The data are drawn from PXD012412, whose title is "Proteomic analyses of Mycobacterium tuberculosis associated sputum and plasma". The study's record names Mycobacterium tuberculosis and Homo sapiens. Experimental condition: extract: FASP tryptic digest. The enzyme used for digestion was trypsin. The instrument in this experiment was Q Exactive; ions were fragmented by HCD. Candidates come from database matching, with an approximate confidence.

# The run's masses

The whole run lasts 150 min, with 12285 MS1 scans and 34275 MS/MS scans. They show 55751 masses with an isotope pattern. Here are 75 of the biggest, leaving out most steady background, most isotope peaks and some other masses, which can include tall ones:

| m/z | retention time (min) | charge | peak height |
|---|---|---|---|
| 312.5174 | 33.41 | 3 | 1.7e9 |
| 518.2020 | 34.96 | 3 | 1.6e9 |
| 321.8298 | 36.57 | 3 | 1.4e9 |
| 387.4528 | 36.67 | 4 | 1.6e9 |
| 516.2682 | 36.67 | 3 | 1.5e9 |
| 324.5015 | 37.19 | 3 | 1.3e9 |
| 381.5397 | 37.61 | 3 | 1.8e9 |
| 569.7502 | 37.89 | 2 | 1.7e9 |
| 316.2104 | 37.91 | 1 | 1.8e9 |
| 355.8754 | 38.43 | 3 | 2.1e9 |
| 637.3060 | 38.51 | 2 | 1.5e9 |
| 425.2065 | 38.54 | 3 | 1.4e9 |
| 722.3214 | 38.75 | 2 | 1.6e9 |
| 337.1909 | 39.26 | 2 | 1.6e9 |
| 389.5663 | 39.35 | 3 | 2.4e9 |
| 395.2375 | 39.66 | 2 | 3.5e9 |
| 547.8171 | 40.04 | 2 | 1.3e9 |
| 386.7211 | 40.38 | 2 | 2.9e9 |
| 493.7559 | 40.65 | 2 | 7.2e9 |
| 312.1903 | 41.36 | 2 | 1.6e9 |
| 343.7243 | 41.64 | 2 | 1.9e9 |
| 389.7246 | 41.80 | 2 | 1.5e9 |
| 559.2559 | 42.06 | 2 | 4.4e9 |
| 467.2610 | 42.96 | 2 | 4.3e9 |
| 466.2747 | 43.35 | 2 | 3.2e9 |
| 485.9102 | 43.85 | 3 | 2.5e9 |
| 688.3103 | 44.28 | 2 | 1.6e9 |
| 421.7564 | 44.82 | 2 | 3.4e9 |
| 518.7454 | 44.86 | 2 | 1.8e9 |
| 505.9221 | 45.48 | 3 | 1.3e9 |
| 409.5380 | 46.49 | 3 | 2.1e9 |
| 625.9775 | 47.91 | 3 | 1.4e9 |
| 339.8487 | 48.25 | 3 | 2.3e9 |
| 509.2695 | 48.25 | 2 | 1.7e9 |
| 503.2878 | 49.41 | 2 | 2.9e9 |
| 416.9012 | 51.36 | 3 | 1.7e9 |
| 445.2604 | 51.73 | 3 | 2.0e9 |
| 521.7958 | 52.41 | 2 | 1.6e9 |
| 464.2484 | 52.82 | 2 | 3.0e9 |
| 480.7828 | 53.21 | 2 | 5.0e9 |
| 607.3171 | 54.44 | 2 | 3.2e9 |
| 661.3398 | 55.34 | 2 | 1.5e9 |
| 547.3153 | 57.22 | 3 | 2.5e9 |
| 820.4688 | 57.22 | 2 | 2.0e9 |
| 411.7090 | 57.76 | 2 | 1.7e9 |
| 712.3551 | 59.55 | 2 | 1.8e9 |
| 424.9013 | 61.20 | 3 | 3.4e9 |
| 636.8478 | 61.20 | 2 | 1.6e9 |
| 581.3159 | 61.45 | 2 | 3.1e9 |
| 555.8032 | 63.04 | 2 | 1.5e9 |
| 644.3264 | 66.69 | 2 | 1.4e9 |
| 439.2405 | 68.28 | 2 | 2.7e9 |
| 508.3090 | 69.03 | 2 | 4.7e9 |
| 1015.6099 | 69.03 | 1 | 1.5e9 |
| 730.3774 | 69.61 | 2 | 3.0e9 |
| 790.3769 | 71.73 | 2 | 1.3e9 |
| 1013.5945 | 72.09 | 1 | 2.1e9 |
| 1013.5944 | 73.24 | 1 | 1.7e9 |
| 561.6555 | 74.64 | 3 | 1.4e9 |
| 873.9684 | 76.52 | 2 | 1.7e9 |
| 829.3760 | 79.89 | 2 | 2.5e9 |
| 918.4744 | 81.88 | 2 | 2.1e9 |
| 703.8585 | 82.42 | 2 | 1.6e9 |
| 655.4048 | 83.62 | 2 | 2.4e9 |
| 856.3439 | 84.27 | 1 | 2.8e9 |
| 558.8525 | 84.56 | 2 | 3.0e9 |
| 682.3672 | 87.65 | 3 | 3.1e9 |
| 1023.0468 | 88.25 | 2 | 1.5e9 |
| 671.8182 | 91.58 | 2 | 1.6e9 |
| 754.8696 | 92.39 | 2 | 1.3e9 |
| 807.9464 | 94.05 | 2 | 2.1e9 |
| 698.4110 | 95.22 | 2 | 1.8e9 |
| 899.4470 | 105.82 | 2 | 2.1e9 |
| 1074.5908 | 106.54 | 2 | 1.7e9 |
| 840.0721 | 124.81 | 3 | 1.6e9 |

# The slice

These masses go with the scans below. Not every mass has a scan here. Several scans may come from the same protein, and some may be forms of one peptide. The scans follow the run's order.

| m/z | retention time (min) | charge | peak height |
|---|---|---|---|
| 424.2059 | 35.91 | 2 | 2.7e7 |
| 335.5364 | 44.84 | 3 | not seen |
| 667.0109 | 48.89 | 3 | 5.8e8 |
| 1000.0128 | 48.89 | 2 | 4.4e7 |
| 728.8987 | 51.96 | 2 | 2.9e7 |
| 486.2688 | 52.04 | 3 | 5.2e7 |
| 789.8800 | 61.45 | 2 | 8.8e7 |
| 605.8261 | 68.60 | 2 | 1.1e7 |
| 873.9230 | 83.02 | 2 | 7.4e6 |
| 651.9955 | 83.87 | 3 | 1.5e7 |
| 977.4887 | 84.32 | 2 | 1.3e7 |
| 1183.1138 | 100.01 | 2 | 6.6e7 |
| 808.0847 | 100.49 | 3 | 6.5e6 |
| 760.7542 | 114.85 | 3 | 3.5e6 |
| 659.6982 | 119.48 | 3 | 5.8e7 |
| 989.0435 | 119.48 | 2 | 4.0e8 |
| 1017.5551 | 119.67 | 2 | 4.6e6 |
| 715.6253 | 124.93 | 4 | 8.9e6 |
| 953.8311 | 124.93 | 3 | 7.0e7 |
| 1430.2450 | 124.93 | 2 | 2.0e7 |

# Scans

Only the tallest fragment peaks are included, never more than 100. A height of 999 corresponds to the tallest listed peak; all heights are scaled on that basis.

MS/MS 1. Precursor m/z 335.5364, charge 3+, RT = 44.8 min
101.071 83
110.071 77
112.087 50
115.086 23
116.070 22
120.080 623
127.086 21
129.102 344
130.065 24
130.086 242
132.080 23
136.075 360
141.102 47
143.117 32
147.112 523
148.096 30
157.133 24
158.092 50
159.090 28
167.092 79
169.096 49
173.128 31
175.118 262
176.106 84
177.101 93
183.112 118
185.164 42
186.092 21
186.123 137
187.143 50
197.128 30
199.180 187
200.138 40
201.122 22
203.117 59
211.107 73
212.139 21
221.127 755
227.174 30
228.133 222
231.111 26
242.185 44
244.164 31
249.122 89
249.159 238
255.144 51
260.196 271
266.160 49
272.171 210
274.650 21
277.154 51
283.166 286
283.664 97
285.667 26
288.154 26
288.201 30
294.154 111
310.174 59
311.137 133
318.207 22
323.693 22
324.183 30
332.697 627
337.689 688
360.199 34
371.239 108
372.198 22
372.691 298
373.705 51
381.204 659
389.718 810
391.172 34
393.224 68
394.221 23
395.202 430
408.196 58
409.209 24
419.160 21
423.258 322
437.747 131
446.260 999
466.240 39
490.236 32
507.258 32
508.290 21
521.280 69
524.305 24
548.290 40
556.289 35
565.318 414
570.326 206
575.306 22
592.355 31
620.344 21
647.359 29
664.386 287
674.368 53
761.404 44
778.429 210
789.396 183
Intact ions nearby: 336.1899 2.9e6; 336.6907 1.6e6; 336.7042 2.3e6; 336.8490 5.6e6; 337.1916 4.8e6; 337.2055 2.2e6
Suggested sequence: ILNVH[Carbamidomethyl]VPR
ID confidence: high, 90%
Fragment assignments: 110.071 imm. H | 112.087 imm. R-NH3 | 158.092 y1-NH3 | 175.118 y1 | 186.123 y3++ | 197.128 internal VP | 199.180 a2 | 200.138 internal LN-CO | 227.174 b2 | 228.133 internal LN | 255.144 y2-NH3 | 266.160 internal VH[Carbamidomethyl]-CO | 272.171 y2 | 274.650 y4-NH3++ | 283.166 y4++ | 294.154 internal VH[Carbamidomethyl] | 324.183 y5-NH3++ | 332.697 y5++ | 371.239 y3 | 381.204 y6-NH3++ | 389.718 y6++ | 393.224 internal VH[Carbamidomethyl]V | 408.196 internal NVH[Carbamidomethyl] | 423.258 b4-NH3 | 437.747 y7-NH3++ | 446.260 y7++ | 521.280 internal LNVH[Carbamidomethyl] | 548.290 y4-NH3 | 565.318 y4 | 647.359 y5-NH3 | 664.386 y5 | 761.404 y6-NH3 | 778.429 y6

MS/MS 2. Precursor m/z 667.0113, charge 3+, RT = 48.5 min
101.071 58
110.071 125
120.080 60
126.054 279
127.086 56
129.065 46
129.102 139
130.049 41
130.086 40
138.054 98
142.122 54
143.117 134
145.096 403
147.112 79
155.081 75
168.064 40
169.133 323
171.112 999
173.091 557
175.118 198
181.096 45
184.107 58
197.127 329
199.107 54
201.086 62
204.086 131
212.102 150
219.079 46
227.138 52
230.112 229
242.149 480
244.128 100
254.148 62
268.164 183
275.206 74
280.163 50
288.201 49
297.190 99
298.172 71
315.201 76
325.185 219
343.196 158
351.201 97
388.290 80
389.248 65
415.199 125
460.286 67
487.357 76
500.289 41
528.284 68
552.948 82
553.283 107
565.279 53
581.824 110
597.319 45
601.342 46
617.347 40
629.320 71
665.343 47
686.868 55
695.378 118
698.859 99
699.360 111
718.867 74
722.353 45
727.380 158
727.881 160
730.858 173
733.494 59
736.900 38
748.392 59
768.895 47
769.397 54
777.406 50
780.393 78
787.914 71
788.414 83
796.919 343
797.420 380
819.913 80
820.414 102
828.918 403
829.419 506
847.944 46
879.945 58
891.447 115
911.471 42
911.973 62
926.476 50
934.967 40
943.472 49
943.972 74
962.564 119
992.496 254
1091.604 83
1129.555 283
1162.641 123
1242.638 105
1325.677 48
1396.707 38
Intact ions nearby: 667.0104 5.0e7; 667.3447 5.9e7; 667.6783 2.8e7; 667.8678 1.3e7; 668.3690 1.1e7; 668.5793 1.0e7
Suggested sequence: LGATPVAM[Oxidation]LHTNN[HexNAc]ATLR
ID confidence: high, 85%
Other possibilities: something unlisted [very low, 15%]
Fragment assignments: 110.071 imm. H | 143.117 a2 | 171.112 b2 | 175.118 y1 | 212.102 internal GAT-H2O | 230.112 internal GAT | 242.149 b3 | 268.164 internal PVA | 280.163 internal TPV-H2O | 288.201 y2 | 298.172 internal TPV | 315.201 a4 | 325.185 b4-H2O | 343.196 b4 | 389.248 y3 | 415.199 internal PVAM[Oxidation] | 460.286 y4 | 528.284 internal PVAM[Oxidation]L | 565.279 y8++ | 629.320 y16+++ | 665.343 internal PVAM[Oxidation]LH | 698.859 y11-CH4SO++ | 699.360 y11-CH4SO++ M+1 | 730.858 y11++ | 748.392 y12-CH4SO++ | 777.406 y5 | 780.393 y12++ | 796.919 y13-CH4SO++ | 797.420 y13-CH4SO++ M+1 | 819.913 y13-H2O++ | 820.414 y13-H2O++ M+1 | 828.918 y13++ | 829.419 y13++ M+1 | 891.447 y6 | 911.471 y16-CH4SO++ | 911.973 y16-CH4SO++ M+1 | 943.472 y16++ | 943.972 y16++ M+1 | 992.496 y7 | 1129.555 y8 | 1242.638 y9 | 1325.677 y10-CH4SO | 1396.707 y11-CH4SO

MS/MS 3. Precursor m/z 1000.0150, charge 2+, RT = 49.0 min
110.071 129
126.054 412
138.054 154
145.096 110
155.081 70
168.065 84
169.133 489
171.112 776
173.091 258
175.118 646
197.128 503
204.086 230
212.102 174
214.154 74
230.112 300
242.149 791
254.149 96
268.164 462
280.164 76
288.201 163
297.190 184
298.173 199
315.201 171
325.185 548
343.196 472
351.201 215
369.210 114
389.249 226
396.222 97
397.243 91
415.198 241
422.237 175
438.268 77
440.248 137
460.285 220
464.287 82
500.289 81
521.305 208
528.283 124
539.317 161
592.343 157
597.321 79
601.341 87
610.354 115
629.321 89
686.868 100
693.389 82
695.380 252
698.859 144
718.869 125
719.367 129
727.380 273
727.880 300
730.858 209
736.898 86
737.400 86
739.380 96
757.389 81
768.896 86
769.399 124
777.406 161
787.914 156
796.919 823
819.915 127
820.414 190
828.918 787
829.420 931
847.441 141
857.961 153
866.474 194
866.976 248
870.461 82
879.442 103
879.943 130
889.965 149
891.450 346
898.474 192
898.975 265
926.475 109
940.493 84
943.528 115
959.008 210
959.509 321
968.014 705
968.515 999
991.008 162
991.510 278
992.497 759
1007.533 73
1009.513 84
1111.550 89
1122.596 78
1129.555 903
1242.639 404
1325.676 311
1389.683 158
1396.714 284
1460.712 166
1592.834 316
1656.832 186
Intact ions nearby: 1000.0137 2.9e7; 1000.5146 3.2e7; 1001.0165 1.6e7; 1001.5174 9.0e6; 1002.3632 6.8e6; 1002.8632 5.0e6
The same neutral mass as scan 2, in a different charge state and at about the same time. Recurring here: scan 2's y4, y5, y6, y7, y8, y9, y11++ and y13++.
Suggested sequence: LGATPVAM[Oxidation]LHTNN[HexNAc]ATLR
ID confidence: high, 85%
Other possibilities: LGATPVAM[Oxidation]LHTN[HexNAc]NATLR [very low, 5%]
Positional isomers that this scan does not fully resolve.
Fragment assignments (first sequence): 110.071 imm. H | 145.096 internal AT-CO | 155.081 internal AT-H2O | 169.133 internal PV-CO | 171.112 b2 | 173.091 internal AT | 175.118 y1 | 197.128 internal PV | 212.102 internal GAT-H2O | 214.154 a3 | 230.112 internal GAT | 242.149 b3 | 268.164 internal PVA | 280.164 internal TPV-H2O | 288.201 y2 | 298.173 internal TPV | 315.201 a4 | 325.185 b4-H2O | 343.196 b4 | 369.210 internal ATPV | 389.249 y3 | 415.198 internal PVAM[Oxidation] | 422.237 b5-H2O | 440.248 b5 | 460.285 y4 | 521.305 b6-H2O | 528.283 internal PVAM[Oxidation]L | 539.317 b6 | 592.343 b7-H2O | 610.354 b7 | 693.389 b8-CH4SO | 698.859 y11-CH4SO++ | 730.858 y11++ | 739.380 b8-H2O | 757.389 b8 | 777.406 y5 | 796.919 y13-CH4SO++ | 819.915 y13-H2O++ | 820.414 y13-H2O++ M+1 | 828.918 y13++ | 829.420 y13++ M+1 | 847.441 y14-CH4SO++ | 879.442 y14++ | 879.943 y14++ M+1 | 891.450 y6 | 943.528 b10-CH4SO | 968.014 precursor-CH4SO++ | 968.515 precursor-CH4SO++ M+1 | 991.008 precursor-H2O++ | 991.510 precursor-H2O++ M+1 | 992.497 y7 | 1007.533 b10 | 1111.550 y8-H2O | 1129.555 y8 | 1242.639 y9 | 1325.676 y10-CH4SO | 1389.683 y10 | 1396.714 y11-CH4SO | 1460.712 y11 | 1592.834 y13-CH4SO | 1656.832 y13

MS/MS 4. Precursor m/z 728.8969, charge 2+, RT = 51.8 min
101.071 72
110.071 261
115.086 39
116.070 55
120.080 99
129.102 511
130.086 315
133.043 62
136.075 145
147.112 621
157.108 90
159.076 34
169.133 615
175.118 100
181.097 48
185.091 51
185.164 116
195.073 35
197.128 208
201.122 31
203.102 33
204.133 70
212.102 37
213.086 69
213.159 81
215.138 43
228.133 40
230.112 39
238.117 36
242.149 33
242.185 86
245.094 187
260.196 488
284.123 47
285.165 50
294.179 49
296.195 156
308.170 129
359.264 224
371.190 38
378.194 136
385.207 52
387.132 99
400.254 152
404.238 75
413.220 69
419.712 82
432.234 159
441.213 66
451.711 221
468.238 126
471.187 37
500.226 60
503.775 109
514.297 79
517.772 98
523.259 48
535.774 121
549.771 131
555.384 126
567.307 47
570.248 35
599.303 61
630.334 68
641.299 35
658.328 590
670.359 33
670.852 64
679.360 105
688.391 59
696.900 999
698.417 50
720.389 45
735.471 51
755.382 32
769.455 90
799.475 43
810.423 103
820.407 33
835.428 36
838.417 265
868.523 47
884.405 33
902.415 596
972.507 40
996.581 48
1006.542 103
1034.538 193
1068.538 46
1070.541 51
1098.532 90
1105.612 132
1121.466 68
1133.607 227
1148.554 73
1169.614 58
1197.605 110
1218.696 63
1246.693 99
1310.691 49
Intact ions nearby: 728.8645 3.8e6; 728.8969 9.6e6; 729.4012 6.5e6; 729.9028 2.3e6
Suggested sequence: RQFPEPM[Oxidation]PVVLK
ID confidence: very high, 99%
Fragment assignments: 101.071 imm. Q | 120.080 imm. F | 129.102 y1-H2O | 130.086 y1-NH3 | 147.112 y1 | 242.185 y2-H2O | 260.196 y2 | 285.165 b2 | 296.195 internal PVV | 359.264 y3 | 378.194 b6++ | 404.238 a3 | 432.234 b3 | 441.213 internal PM[Oxidation]PV | 451.711 b7++ | 471.187 internal PEPM[Oxidation] | 549.771 b9++ | 555.384 y5 | 599.303 b10++ | 630.334 a5 | 641.299 b5-NH3 | 658.328 b5 | 696.900 precursor-CH4SO++ | 720.389 precursor-NH3++ | 735.471 y7-CH4SO | 755.382 b6 | 799.475 y7 | 838.417 b7-CH4SO | 884.405 b7-H2O | 902.415 b7 | 1034.538 b9-CH4SO | 1070.541 a9 | 1098.532 b9 | 1133.607 b10-CH4SO | 1169.614 a10 | 1197.605 b10 | 1246.693 b11-CH4SO | 1310.691 b11

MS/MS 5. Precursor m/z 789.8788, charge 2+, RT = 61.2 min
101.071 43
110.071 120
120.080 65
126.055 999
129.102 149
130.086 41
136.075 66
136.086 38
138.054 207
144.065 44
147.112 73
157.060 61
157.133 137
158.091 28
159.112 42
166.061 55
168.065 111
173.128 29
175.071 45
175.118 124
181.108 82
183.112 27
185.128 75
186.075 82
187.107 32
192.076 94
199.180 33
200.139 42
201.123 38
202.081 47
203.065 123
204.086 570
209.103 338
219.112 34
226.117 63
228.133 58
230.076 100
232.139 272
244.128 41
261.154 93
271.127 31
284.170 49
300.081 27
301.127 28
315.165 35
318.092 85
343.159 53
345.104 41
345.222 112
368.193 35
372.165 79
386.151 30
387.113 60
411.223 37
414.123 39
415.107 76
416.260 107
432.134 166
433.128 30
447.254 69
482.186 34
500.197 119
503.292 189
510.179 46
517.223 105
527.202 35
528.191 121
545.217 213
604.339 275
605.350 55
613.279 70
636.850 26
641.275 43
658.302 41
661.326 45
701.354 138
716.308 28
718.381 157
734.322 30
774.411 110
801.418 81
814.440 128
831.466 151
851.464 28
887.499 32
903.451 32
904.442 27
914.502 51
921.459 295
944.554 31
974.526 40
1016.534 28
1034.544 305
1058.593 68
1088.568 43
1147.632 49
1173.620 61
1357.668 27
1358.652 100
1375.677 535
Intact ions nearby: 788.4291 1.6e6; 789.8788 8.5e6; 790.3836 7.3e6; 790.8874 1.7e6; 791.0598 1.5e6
Suggested sequence: SDDNLLN[HexNAc]TSALGR
ID confidence: high, 90%
Fragment assignments: 158.091 y1-NH3 | 175.071 a2 | 175.118 y1 | 203.065 b2 | 232.139 y2 | 300.081 b3-H2O | 318.092 b3 | 343.159 internal DNL | 345.104 internal DDN | 345.222 y3 | 414.123 b4-H2O | 415.107 b4-NH3 | 416.260 y4 | 432.134 b4 | 503.292 y5 | 517.223 a5 | 527.202 b5-H2O | 528.191 b5-NH3 | 545.217 b5 | 604.339 y6 | 641.275 b6-NH3 | 658.302 b6 | 903.451 y7-H2O | 921.459 y7 | 1016.534 y8-H2O | 1034.544 y8 | 1147.632 y9

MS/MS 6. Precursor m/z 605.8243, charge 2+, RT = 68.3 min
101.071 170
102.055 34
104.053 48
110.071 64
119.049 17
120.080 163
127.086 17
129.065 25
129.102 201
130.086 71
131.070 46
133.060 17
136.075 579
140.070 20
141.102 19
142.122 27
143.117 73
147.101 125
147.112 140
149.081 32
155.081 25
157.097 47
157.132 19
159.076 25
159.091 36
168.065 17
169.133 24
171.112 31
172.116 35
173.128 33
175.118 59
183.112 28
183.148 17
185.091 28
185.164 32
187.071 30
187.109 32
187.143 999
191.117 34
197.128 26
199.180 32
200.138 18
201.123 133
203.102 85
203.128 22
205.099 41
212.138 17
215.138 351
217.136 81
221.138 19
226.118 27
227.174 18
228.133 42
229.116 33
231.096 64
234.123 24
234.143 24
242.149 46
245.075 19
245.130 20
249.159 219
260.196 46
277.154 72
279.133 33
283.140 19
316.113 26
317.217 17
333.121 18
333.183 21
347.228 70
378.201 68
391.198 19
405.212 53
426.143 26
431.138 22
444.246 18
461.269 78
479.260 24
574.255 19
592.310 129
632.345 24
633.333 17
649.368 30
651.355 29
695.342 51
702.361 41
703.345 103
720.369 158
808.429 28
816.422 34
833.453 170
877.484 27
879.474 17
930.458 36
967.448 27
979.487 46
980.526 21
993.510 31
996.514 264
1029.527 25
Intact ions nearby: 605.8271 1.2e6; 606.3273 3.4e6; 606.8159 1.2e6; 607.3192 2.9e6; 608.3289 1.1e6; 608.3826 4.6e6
Suggested sequence: TLYLQMNSLK
ID confidence: very high, 99%
Fragment assignments: 101.071 imm. Q | 104.053 imm. M | 129.102 y1-H2O | 130.086 y1-NH3 | 136.075 imm. Y | 147.112 y1 | 173.128 internal SL-CO | 183.112 internal SL-H2O | 187.143 a2 | 197.128 b2-H2O | 201.123 internal SL | 215.138 b2 | 242.149 internal LQ | 249.159 internal LY-CO | 260.196 y2 | 277.154 internal LY | 333.121 internal MNS | 347.228 y3 | 378.201 b3 | 405.212 internal YLQ | 444.246 y4-NH3 | 461.269 y4 | 592.310 y5 | 702.361 y6-H2O | 703.345 y6-NH3 | 720.369 y6 | 816.422 y7-NH3 | 833.453 y7 | 979.487 y8-NH3 | 996.514 y8

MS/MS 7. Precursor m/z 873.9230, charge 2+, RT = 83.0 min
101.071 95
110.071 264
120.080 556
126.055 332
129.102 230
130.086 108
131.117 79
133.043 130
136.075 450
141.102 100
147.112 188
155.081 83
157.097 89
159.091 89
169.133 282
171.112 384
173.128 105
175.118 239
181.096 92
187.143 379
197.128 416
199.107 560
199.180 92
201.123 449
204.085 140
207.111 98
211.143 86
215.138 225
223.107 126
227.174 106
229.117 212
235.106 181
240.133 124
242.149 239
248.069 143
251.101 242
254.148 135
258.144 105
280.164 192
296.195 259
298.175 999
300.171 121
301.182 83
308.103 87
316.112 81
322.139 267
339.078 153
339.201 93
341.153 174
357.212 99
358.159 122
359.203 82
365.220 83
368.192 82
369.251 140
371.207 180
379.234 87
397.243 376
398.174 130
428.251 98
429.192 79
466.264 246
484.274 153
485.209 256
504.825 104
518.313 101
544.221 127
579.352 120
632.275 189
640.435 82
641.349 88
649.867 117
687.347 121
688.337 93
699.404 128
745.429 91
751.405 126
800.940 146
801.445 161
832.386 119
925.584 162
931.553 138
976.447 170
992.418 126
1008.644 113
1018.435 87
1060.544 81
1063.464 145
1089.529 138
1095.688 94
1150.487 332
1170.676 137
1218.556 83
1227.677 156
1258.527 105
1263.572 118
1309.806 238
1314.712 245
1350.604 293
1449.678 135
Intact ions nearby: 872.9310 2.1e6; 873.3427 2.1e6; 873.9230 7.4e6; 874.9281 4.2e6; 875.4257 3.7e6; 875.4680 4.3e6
Suggested sequence: TPVVSISAC[Carbamidomethyl]SLFSGHAN
ID confidence: very high, 99%
Fragment assignments: 110.071 imm. H | 120.080 imm. F | 133.043 imm. C(cam) | 171.112 a2 | 181.096 b2-H2O | 199.107 b2 | 280.164 b3-H2O | 296.195 internal PVV | 298.175 b3 | 341.153 y3 | 379.234 b4-H2O | 397.243 b4 | 398.174 y4 | 466.264 b5-H2O | 484.274 b5 | 485.209 y5 | 579.352 b6-H2O | 632.275 y6 | 832.386 y8 | 992.418 y9 | 1063.464 y10 | 1150.487 y11 | 1263.572 y12 | 1350.604 y13 | 1449.678 y14

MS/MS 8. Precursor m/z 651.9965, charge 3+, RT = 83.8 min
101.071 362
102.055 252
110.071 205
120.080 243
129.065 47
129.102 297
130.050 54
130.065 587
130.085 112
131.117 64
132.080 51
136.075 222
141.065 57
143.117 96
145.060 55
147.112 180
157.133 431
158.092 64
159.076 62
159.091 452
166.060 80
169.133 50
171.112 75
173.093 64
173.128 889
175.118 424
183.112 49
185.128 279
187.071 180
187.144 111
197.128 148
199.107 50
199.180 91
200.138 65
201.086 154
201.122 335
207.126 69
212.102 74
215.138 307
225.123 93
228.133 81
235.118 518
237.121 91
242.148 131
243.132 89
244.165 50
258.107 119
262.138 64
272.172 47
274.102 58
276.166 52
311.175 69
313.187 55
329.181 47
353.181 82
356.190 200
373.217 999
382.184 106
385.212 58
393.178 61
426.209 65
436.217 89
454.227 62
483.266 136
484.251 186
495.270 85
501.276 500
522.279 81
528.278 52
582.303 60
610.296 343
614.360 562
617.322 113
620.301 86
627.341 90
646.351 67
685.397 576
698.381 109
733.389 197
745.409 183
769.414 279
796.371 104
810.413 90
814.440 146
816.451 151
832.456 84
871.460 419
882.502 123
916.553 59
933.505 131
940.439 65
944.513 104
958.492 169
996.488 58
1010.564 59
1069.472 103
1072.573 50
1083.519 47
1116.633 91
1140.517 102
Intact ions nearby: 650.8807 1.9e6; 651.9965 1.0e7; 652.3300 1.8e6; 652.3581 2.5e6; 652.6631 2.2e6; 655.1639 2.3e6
Suggested sequence: TVPHFLDWSGEALQPTR
ID confidence: very high, 99%
Fragment assignments: 101.071 imm. Q | 102.055 imm. E | 110.071 imm. H | 120.080 imm. F | 145.060 internal SG | 157.133 internal AL-CO | 158.092 y1-NH3 | 159.076 internal GE-CO | 159.091 imm. W | 169.133 internal VP-CO | 171.112 internal PT-CO | 173.093 internal EA-CO | 173.128 a2 | 175.118 y1 | 183.112 b2-H2O | 185.128 internal AL | 187.071 internal GE | 197.128 internal VP | 199.107 internal PT | 201.086 internal EA | 201.122 b2 | 235.118 internal PH | 242.148 internal LQ | 258.107 internal GEA | 274.102 internal SGE | 276.166 y2 | 313.187 internal ALQ | 356.190 y3-NH3 | 373.217 y3 | 382.184 internal PHF | 483.266 y4-H2O | 484.251 y4-NH3 | 495.270 internal PHFL | 501.276 y4 | 582.303 b5 | 610.296 internal PHFLD | 614.360 y5 | 685.397 y6 | 796.371 internal PHFLDW | 810.413 b7 | 814.440 y7 | 871.460 y8 | 958.492 y9 | 996.488 b8 | 1083.519 b9

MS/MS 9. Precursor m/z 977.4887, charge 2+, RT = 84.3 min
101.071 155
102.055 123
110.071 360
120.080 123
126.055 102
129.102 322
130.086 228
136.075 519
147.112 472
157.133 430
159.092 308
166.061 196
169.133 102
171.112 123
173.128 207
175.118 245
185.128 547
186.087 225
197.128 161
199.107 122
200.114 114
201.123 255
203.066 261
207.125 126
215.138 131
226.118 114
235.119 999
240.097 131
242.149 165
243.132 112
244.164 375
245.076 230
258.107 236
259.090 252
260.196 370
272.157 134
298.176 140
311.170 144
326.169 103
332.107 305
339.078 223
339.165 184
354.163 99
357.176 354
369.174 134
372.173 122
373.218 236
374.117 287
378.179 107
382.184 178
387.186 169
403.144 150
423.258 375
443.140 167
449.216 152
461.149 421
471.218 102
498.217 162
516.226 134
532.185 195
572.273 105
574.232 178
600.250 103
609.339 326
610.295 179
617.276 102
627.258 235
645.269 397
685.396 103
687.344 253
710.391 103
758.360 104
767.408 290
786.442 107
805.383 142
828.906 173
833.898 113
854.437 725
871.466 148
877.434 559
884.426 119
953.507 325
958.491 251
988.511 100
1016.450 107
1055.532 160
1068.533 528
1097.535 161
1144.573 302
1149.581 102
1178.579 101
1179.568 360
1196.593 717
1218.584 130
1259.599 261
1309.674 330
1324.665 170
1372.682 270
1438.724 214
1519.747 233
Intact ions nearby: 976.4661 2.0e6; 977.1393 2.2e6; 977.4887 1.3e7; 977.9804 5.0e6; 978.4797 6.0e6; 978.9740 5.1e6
Same neutral mass as scan 8, at another charge. Recurring here: scan 8's b2, y1, y3, y6, y8 and y9.
Suggested sequence: TVPHFLDWSGEALQPTR
ID confidence: very high, 99%
Fragment assignments: 101.071 imm. Q | 102.055 imm. E | 110.071 imm. H | 120.080 imm. F | 159.092 imm. W | 173.128 a2 | 175.118 y1 | 201.123 b2 | 240.097 internal GEA-H2O | 258.107 internal GEA | 298.176 b3 | 373.218 y3 | 382.184 internal PHF | 610.295 internal PHFLD | 685.396 y6 | 828.906 y14++ | 854.437 y8-NH3 | 871.466 y8 | 877.434 y15++ | 958.491 y9 | 1144.573 y10 | 1259.599 y11 | 1372.682 y12 | 1519.747 y13

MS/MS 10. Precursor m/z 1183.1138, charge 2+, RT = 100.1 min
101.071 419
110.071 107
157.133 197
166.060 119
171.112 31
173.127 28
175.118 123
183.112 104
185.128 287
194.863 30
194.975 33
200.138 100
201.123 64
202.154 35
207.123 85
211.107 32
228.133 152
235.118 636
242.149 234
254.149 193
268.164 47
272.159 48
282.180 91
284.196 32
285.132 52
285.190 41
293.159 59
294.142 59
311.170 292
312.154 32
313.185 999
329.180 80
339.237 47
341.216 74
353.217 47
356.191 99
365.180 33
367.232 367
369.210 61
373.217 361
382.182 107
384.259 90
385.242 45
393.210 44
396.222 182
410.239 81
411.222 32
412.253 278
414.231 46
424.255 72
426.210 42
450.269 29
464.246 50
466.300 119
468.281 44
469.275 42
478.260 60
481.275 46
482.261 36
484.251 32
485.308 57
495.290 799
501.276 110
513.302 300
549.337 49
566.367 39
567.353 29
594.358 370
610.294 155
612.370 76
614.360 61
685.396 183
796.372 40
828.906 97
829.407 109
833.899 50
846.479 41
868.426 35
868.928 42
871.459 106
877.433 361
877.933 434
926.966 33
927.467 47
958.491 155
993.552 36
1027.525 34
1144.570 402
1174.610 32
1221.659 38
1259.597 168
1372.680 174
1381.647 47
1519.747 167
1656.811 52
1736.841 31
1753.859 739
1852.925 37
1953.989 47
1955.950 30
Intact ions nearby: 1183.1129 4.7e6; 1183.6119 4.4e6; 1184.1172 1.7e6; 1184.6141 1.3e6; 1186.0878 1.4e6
Against scan 8, this peptide measures about 411.25 Da heavier. Shared peaks include scan 8's y1, y3, y4, y5, y6, y8 and y9. Shifted by that mass: scan 8's b2 to 612.370 (b6 here), b5 to 993.552 (b9 here), b7 to 1221.659 (b11 here).
Suggested sequence: ALQVTVPHFLDWSGEALQPTR
ID confidence: very high, 99%
Fragment assignments: 101.071 imm. Q | 110.071 imm. H | 157.133 a2 | 173.127 internal VT-CO | 175.118 y1 | 183.112 internal VT-H2O | 185.128 b2 | 200.138 internal QV-CO | 201.123 internal VT | 207.123 internal PH-CO | 228.133 internal QV | 235.118 internal PH | 242.149 internal LQ | 285.132 internal HF | 285.190 a3 | 311.170 internal QVT-H2O | 313.185 b3 | 329.180 internal QVT | 341.216 internal LQV | 356.191 y3-NH3 | 373.217 y3 | 384.259 a4 | 410.239 internal ALQP | 412.253 b4 | 484.251 y4-NH3 | 485.308 a5 | 495.290 b5-H2O | 501.276 y4 | 513.302 b5 | 594.358 b6-H2O | 610.294 internal PHFLD | 612.370 b6 | 614.360 y5 | 685.396 y6 | 796.372 internal PHFLDW | 828.906 y14++ | 829.407 y14++ M+1 | 846.479 b8 | 868.426 y15-H2O++ | 868.928 y15-H2O++ M+1 | 871.459 y8 | 877.433 y15++ | 877.933 y15++ M+1 | 926.966 y16++ | 927.467 y16++ M+1 | 958.491 y9 | 993.552 b9 | 1144.570 y10 | 1174.610 precursor-NH3++ | 1221.659 b11 | 1259.597 y11 | 1372.680 y12 | 1519.747 y13 | 1656.811 y14 | 1736.841 y15-NH3 | 1753.859 y15 | 1852.925 y16 | 1953.989 y17

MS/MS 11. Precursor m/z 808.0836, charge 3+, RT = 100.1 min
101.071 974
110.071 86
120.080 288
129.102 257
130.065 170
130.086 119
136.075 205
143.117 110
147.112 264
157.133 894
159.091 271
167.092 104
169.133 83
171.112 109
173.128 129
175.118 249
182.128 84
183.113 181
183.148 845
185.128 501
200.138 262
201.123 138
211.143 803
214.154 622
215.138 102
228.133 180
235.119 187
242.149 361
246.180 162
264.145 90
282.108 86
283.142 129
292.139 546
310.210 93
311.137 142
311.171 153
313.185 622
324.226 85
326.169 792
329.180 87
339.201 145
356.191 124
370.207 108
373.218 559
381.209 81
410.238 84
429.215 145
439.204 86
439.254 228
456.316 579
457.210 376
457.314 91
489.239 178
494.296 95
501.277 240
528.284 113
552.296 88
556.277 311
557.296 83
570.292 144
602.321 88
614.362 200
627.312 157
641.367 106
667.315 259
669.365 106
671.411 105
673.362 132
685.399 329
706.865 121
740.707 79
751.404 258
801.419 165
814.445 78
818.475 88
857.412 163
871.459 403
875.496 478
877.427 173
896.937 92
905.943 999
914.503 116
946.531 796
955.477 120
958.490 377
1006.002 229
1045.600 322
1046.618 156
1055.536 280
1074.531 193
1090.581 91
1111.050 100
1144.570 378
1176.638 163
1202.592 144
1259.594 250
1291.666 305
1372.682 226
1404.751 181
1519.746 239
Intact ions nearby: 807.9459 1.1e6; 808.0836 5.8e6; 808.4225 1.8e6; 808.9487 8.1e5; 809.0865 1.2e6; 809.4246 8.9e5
Relative to scan 10, the neutral mass is about 57.02 Da heavier. The peaks in common include scan 10's y5, y6, y8, y9, y10, y11, y12 and y13. Moved by the same mass, divided by the ion's charge: that scan's y14++ to 857.412, y15++ to 905.943, y16++ to 955.477.
Suggested sequence: ALQVTVPH[Carbamidomethyl]FLDWSGEALQPTR
ID confidence: high, 90%
Fragment assignments: 101.071 imm. Q | 110.071 imm. H | 120.080 imm. F | 157.133 a2 | 159.091 imm. W | 175.118 y1 | 185.128 b2 | 311.171 internal QVT-H2O | 313.185 b3 | 329.180 internal QVT | 339.201 internal LQP | 356.191 y3-NH3 | 373.218 y3 | 410.238 internal ALQP | 439.204 internal PH[Carbamidomethyl]F | 501.277 y4 | 614.362 y5 | 667.315 internal PH[Carbamidomethyl]FLD | 685.399 y6 | 814.445 y7 | 857.412 y14++ | 871.459 y8 | 896.937 y15-H2O++ | 905.943 y15++ | 955.477 y16++ | 958.490 y9 | 1006.002 y17++ | 1055.536 y18++ | 1111.050 y19-NH3++ | 1144.570 y10 | 1259.594 y11 | 1372.682 y12 | 1519.746 y13

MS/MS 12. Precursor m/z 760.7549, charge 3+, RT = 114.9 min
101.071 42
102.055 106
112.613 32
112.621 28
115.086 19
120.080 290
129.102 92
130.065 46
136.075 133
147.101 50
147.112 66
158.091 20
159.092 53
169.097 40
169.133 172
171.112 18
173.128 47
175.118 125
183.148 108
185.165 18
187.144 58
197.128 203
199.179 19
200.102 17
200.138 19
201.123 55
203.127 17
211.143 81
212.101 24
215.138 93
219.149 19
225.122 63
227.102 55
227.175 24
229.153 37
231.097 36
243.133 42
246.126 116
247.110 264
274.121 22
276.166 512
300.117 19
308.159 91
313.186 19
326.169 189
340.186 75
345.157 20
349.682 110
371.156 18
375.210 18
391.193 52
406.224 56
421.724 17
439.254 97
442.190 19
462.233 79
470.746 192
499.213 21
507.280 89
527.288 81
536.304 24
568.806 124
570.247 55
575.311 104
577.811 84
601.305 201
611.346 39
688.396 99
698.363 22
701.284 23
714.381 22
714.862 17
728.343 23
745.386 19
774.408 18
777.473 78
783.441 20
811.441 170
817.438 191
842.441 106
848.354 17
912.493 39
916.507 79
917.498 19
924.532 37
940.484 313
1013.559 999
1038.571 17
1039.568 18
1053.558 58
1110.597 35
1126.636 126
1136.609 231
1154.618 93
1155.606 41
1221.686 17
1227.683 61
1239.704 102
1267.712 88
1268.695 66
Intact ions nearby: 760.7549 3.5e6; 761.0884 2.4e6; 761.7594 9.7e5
Suggested sequence: FRAPEPLELTLPVELLADTR
ID confidence: very high, 99%
Fragment assignments: 102.055 imm. E | 120.080 imm. F | 158.091 y1-NH3 | 169.097 internal AP | 169.133 internal PV-CO | 175.118 y1 | 183.148 internal PL-CO | 187.144 internal LT-CO | 197.128 internal PV | 199.179 internal LL-CO | 211.143 internal PL | 215.138 internal LT | 225.122 internal LE-H2O | 227.102 internal PE | 227.175 internal LL | 243.133 internal LE | 276.166 y2 | 308.159 internal PVE-H2O | 326.169 internal PVE | 340.186 internal EPL | 349.682 b6++ | 375.210 b3 | 391.193 y3 | 406.224 b7++ | 439.254 internal LPVE | 462.233 y4 | 470.746 b8++ | 507.280 y9++ | 527.288 b9++ | 568.806 b10-H2O++ | 575.311 y5 | 577.811 b10++ | 601.305 b5 | 688.396 y6 | 698.363 b6 | 783.441 y14-NH3++ | 811.441 b7 | 817.438 y7 | 912.493 a8 | 916.507 y8 | 940.484 b8 | 1013.559 y9 | 1053.558 b9 | 1126.636 y10 | 1136.609 b10-H2O | 1154.618 b10 | 1227.683 y11 | 1239.704 a11 | 1267.712 b11

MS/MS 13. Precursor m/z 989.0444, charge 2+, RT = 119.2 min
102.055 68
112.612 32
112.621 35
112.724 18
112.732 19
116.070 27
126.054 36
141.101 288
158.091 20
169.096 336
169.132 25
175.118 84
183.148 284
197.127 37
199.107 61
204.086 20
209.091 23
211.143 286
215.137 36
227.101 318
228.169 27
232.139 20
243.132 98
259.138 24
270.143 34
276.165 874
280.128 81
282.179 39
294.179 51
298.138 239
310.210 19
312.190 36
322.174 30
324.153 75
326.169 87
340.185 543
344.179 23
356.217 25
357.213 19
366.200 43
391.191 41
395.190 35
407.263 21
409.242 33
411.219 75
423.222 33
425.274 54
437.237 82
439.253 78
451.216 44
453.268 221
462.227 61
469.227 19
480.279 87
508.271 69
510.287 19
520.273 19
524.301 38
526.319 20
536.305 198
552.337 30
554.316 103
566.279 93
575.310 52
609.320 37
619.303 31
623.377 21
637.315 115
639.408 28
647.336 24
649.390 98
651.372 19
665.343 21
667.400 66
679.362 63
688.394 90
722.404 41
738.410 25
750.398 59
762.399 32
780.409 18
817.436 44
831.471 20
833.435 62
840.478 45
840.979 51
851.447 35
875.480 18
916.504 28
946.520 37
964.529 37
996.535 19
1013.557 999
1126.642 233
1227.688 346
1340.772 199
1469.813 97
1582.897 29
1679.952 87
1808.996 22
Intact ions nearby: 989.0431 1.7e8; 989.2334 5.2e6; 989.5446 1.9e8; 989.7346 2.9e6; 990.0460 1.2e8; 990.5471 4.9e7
Compared with scan 12, this peptide measures about 303.17 Da lighter. Recurring here: scan 12's y4, y5, y6, y7, y8, y9, y10 and y11. Moved by the same mass: that scan's b5 to 298.138 (b3 here), b6 to 395.190 (b4 here), b7 to 508.271 (b5 here), b8 to 637.315 (b6 here), b9 to 750.398 (b7 here).
Suggested sequence: APEPLELTLPVELLADTR
ID confidence: very high, 99%
Fragment assignments: 102.055 imm. E | 141.101 a2 | 158.091 y1-NH3 | 169.096 b2 | 169.132 internal PV-CO | 175.118 y1 | 183.148 internal PL-CO | 197.127 internal PV | 199.107 internal PE-CO | 209.091 internal PE-H2O | 211.143 internal PL | 215.137 internal LT | 227.101 internal PE | 243.132 internal LE | 259.138 y2-NH3 | 270.143 a3 | 276.165 y2 | 280.128 b3-H2O | 294.179 internal TLP-H2O | 298.138 b3 | 310.210 internal LPV | 312.190 internal TLP | 322.174 internal EPL-H2O | 324.153 internal PEP | 326.169 internal PVE | 340.185 internal EPL | 344.179 internal ELT | 356.217 internal LEL | 391.191 y3 | 395.190 b4 | 425.274 internal LTLP | 437.237 internal PEPL | 439.253 internal LPVE | 453.268 internal PLEL | 462.227 y4 | 469.227 internal EPLE | 480.279 a5 | 508.271 b5 | 552.337 internal PVELL | 554.316 internal PLELT | 566.279 internal PEPLE | 575.310 y5 | 609.320 a6 | 619.303 b6-H2O | 623.377 internal PVELLA | 637.315 b6 | 667.400 internal PLELTL | 679.362 internal PEPLEL | 688.394 y6 | 722.404 a7 | 750.398 b7 | 817.436 y7 | 831.471 y15-H2O++ | 833.435 b8-H2O | 840.478 y15++ | 840.979 y15++ M+1 | 851.447 b8 | 916.504 y8 | 946.520 b9-H2O | 964.529 b9 | 996.535 y9-NH3 | 1013.557 y9 | 1126.642 y10 | 1227.688 y11 | 1340.772 y12 | 1469.813 y13 | 1582.897 y14 | 1679.952 y15 | 1808.996 y16

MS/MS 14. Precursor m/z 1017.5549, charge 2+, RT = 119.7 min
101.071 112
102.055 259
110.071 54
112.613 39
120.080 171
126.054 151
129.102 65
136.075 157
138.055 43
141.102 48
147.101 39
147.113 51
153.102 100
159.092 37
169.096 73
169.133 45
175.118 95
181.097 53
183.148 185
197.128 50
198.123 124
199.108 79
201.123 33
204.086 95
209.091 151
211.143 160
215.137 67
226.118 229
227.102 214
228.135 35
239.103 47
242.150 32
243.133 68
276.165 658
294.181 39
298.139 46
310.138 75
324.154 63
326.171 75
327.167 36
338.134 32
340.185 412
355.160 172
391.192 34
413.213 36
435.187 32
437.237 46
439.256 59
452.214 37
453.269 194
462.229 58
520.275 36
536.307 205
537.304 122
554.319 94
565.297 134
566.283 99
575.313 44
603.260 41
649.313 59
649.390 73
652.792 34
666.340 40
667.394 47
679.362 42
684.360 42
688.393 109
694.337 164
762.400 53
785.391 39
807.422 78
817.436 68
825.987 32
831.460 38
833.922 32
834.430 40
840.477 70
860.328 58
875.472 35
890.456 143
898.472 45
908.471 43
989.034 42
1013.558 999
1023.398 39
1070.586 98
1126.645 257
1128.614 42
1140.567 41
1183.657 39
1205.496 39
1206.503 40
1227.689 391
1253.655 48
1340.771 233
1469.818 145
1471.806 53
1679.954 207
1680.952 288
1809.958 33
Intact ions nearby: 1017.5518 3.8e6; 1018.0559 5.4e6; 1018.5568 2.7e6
Against scan 13, the neutral mass is about 57.02 Da heavier. Recurring here: that scan's y7, y9, y10, y11, y12, y13, y15 and y15++. Shifted by that mass: that scan's b2 to 226.118, b3 to 355.160, b4 to 452.214, b5 to 565.297, b6 to 694.337.
Suggested sequence: [Carbamidomethyl]-APEPLELTLPVELLADTR
ID confidence: moderate, 65%
Other possibilities: APE[Carbamidomethyl]PLELTLPVELLADTR [very low, 5%]; something unlisted [very low, 30%]
Positional isomers that this scan does not fully resolve.
Fragment assignments (first sequence): 101.071 a1 | 102.055 imm. E | 169.133 internal PV-CO | 175.118 y1 | 183.148 internal PL-CO | 197.128 internal PV | 198.123 a2 | 199.108 internal PE-CO | 209.091 internal PE-H2O | 211.143 internal PL | 215.137 internal LT | 226.118 b2 | 227.102 internal PE | 243.133 internal LE | 276.165 y2 | 324.154 internal PEP | 326.171 internal PVE | 327.167 a3 | 340.185 internal EPL | 355.160 b3 | 391.192 y3 | 437.237 internal PEPL | 439.256 internal LPVE | 452.214 b4 | 453.269 internal PLEL | 462.229 y4 | 537.304 a5 | 554.319 internal PLELT | 565.297 b5 | 566.283 internal PEPLE | 575.313 y5 | 666.340 a6 | 679.362 internal PEPLEL | 688.393 y6 | 694.337 b6 | 807.422 b7 | 817.436 y7 | 840.477 y15++ | 890.456 b8-H2O | 908.471 b8 | 1013.558 y9 | 1126.645 y10 | 1227.689 y11 | 1340.771 y12 | 1469.818 y13 | 1679.954 y15 | 1680.952 y15 M+1

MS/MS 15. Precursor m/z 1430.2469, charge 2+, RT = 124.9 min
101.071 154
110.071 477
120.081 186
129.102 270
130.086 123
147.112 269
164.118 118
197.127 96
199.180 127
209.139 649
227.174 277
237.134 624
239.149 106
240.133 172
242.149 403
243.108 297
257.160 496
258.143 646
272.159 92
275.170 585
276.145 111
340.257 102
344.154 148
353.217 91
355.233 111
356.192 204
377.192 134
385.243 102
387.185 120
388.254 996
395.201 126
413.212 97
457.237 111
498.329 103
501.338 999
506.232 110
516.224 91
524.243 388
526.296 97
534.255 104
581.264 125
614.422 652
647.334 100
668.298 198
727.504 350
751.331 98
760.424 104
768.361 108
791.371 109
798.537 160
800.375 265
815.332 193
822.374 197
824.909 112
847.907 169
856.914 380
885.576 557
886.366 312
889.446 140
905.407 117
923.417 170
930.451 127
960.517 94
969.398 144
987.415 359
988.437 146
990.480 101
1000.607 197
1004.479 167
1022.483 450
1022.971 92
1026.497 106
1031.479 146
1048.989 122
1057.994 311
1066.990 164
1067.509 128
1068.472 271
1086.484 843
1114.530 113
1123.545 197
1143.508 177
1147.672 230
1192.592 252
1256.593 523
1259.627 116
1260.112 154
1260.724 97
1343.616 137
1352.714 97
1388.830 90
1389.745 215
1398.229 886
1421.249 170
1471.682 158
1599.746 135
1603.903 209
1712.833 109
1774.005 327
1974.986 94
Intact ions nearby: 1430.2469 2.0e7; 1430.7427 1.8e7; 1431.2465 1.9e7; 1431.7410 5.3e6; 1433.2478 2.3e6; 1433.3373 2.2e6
Suggested sequence: HVGTEGSM[Oxidation]ATVGLSQQLFDSALLLLQK
ID confidence: very high, 99%
Fragment assignments: 101.071 imm. Q | 110.071 imm. H | 120.081 imm. F | 129.102 y1-H2O | 130.086 y1-NH3 | 147.112 y1 | 199.180 internal LL-CO | 209.139 a2 | 227.174 internal LL | 237.134 b2 | 242.149 internal QL | 257.160 y2-H2O | 258.143 y2-NH3 | 272.159 internal ATV | 275.170 y2 | 276.145 b3-H2O | 340.257 internal LLL | 344.154 internal SQQ | 355.233 internal LLQ | 377.192 b4-H2O | 385.243 internal SALL | 387.185 internal VGTE | 388.254 y3 | 395.201 b4 | 457.237 internal LSQQ | 501.338 y4 | 506.232 b5-H2O | 524.243 b5 | 581.264 b6 | 614.422 y5 | 668.298 b7 | 727.504 y6 | 751.331 b8-CH4SO | 791.371 b16-H2O++ | 798.537 y7 | 800.375 b16++ | 815.332 b8 | 822.374 b9-CH4SO | 847.907 b17-H2O++ | 856.914 b17++ | 885.576 y8 | 886.366 b9 | 923.417 b10-CH4SO | 930.451 b18++ | 969.398 b10-H2O | 987.415 b10 | 1000.607 y9 | 1022.483 b20-H2O++ | 1022.971 b20-NH3++ | 1031.479 b20++ | 1057.994 b21-H2O++ | 1066.990 b21++ | 1068.472 b11-H2O | 1086.484 b11 | 1114.530 b22-H2O++ | 1123.545 b22++ | 1143.508 b12 | 1147.672 y10 | 1192.592 b13-CH4SO | 1256.593 b13 | 1343.616 b14 | 1352.714 y26-H2O++ | 1421.249 precursor-H2O++ | 1471.682 b15 | 1599.746 b16 | 1603.903 y14 | 1712.833 b17 | 1774.005 y16

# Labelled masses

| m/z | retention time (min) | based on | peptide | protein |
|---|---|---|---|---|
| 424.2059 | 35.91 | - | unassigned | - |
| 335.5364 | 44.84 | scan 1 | ILNVH[Carbamidomethyl]VPR | BPIFB2 |
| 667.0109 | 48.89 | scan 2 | LGATPVAM[Oxidation]LHTNN[HexNAc]ATLR | BPIFB2 |
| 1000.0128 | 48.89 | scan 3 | LGATPVAM[Oxidation]LHTNN[HexNAc]ATLR (site uncertain) | BPIFB2 |
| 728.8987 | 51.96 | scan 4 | RQFPEPM[Oxidation]PVVLK | BPIFB2 |
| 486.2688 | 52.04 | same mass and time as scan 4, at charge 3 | RQFPEPM[Oxidation]PVVLK | BPIFB2 |
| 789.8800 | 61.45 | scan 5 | SDDNLLN[HexNAc]TSALGR | BPIFB2 |
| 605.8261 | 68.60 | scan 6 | TLYLQMNSLK | IGHV3-15 |
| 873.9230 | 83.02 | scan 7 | TPVVSISAC[Carbamidomethyl]SLFSGHAN | BPIFB2 |
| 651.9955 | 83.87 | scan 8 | TVPHFLDWSGEALQPTR | BPIFB2 |
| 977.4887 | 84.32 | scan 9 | TVPHFLDWSGEALQPTR | BPIFB2 |
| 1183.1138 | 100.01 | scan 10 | ALQVTVPHFLDWSGEALQPTR | BPIFB2 |
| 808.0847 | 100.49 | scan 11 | ALQVTVPH[Carbamidomethyl]FLDWSGEALQPTR | BPIFB2 |
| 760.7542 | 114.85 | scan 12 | FRAPEPLELTLPVELLADTR | BPIFB2 |
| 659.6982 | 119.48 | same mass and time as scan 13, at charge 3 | APEPLELTLPVELLADTR | BPIFB2 |
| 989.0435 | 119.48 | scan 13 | APEPLELTLPVELLADTR | BPIFB2 |
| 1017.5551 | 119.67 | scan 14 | [Carbamidomethyl]-APEPLELTLPVELLADTR (uncertain) | BPIFB2, if the peptide is right |
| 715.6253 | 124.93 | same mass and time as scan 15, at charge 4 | HVGTEGSM[Oxidation]ATVGLSQQLFDSALLLLQK | BPIFB2 |
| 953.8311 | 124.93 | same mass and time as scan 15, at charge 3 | HVGTEGSM[Oxidation]ATVGLSQQLFDSALLLLQK | BPIFB2 |
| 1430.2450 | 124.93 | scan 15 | HVGTEGSM[Oxidation]ATVGLSQQLFDSALLLLQK | BPIFB2 |

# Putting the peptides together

- Scans 1, 2, 3, 4, 5, 7, 8, 9, 10, 11, 12, 13 and 15: 10 peptides of BPI fold-containing family B member 2 (BPIFB2, Q8N4F0). These scans cover residues 48-68, 71-78, 102-121, 129-145, 247-273, 287-299, 306-317 and 320-336 of its 458 residues. Scan 14 may belong here too.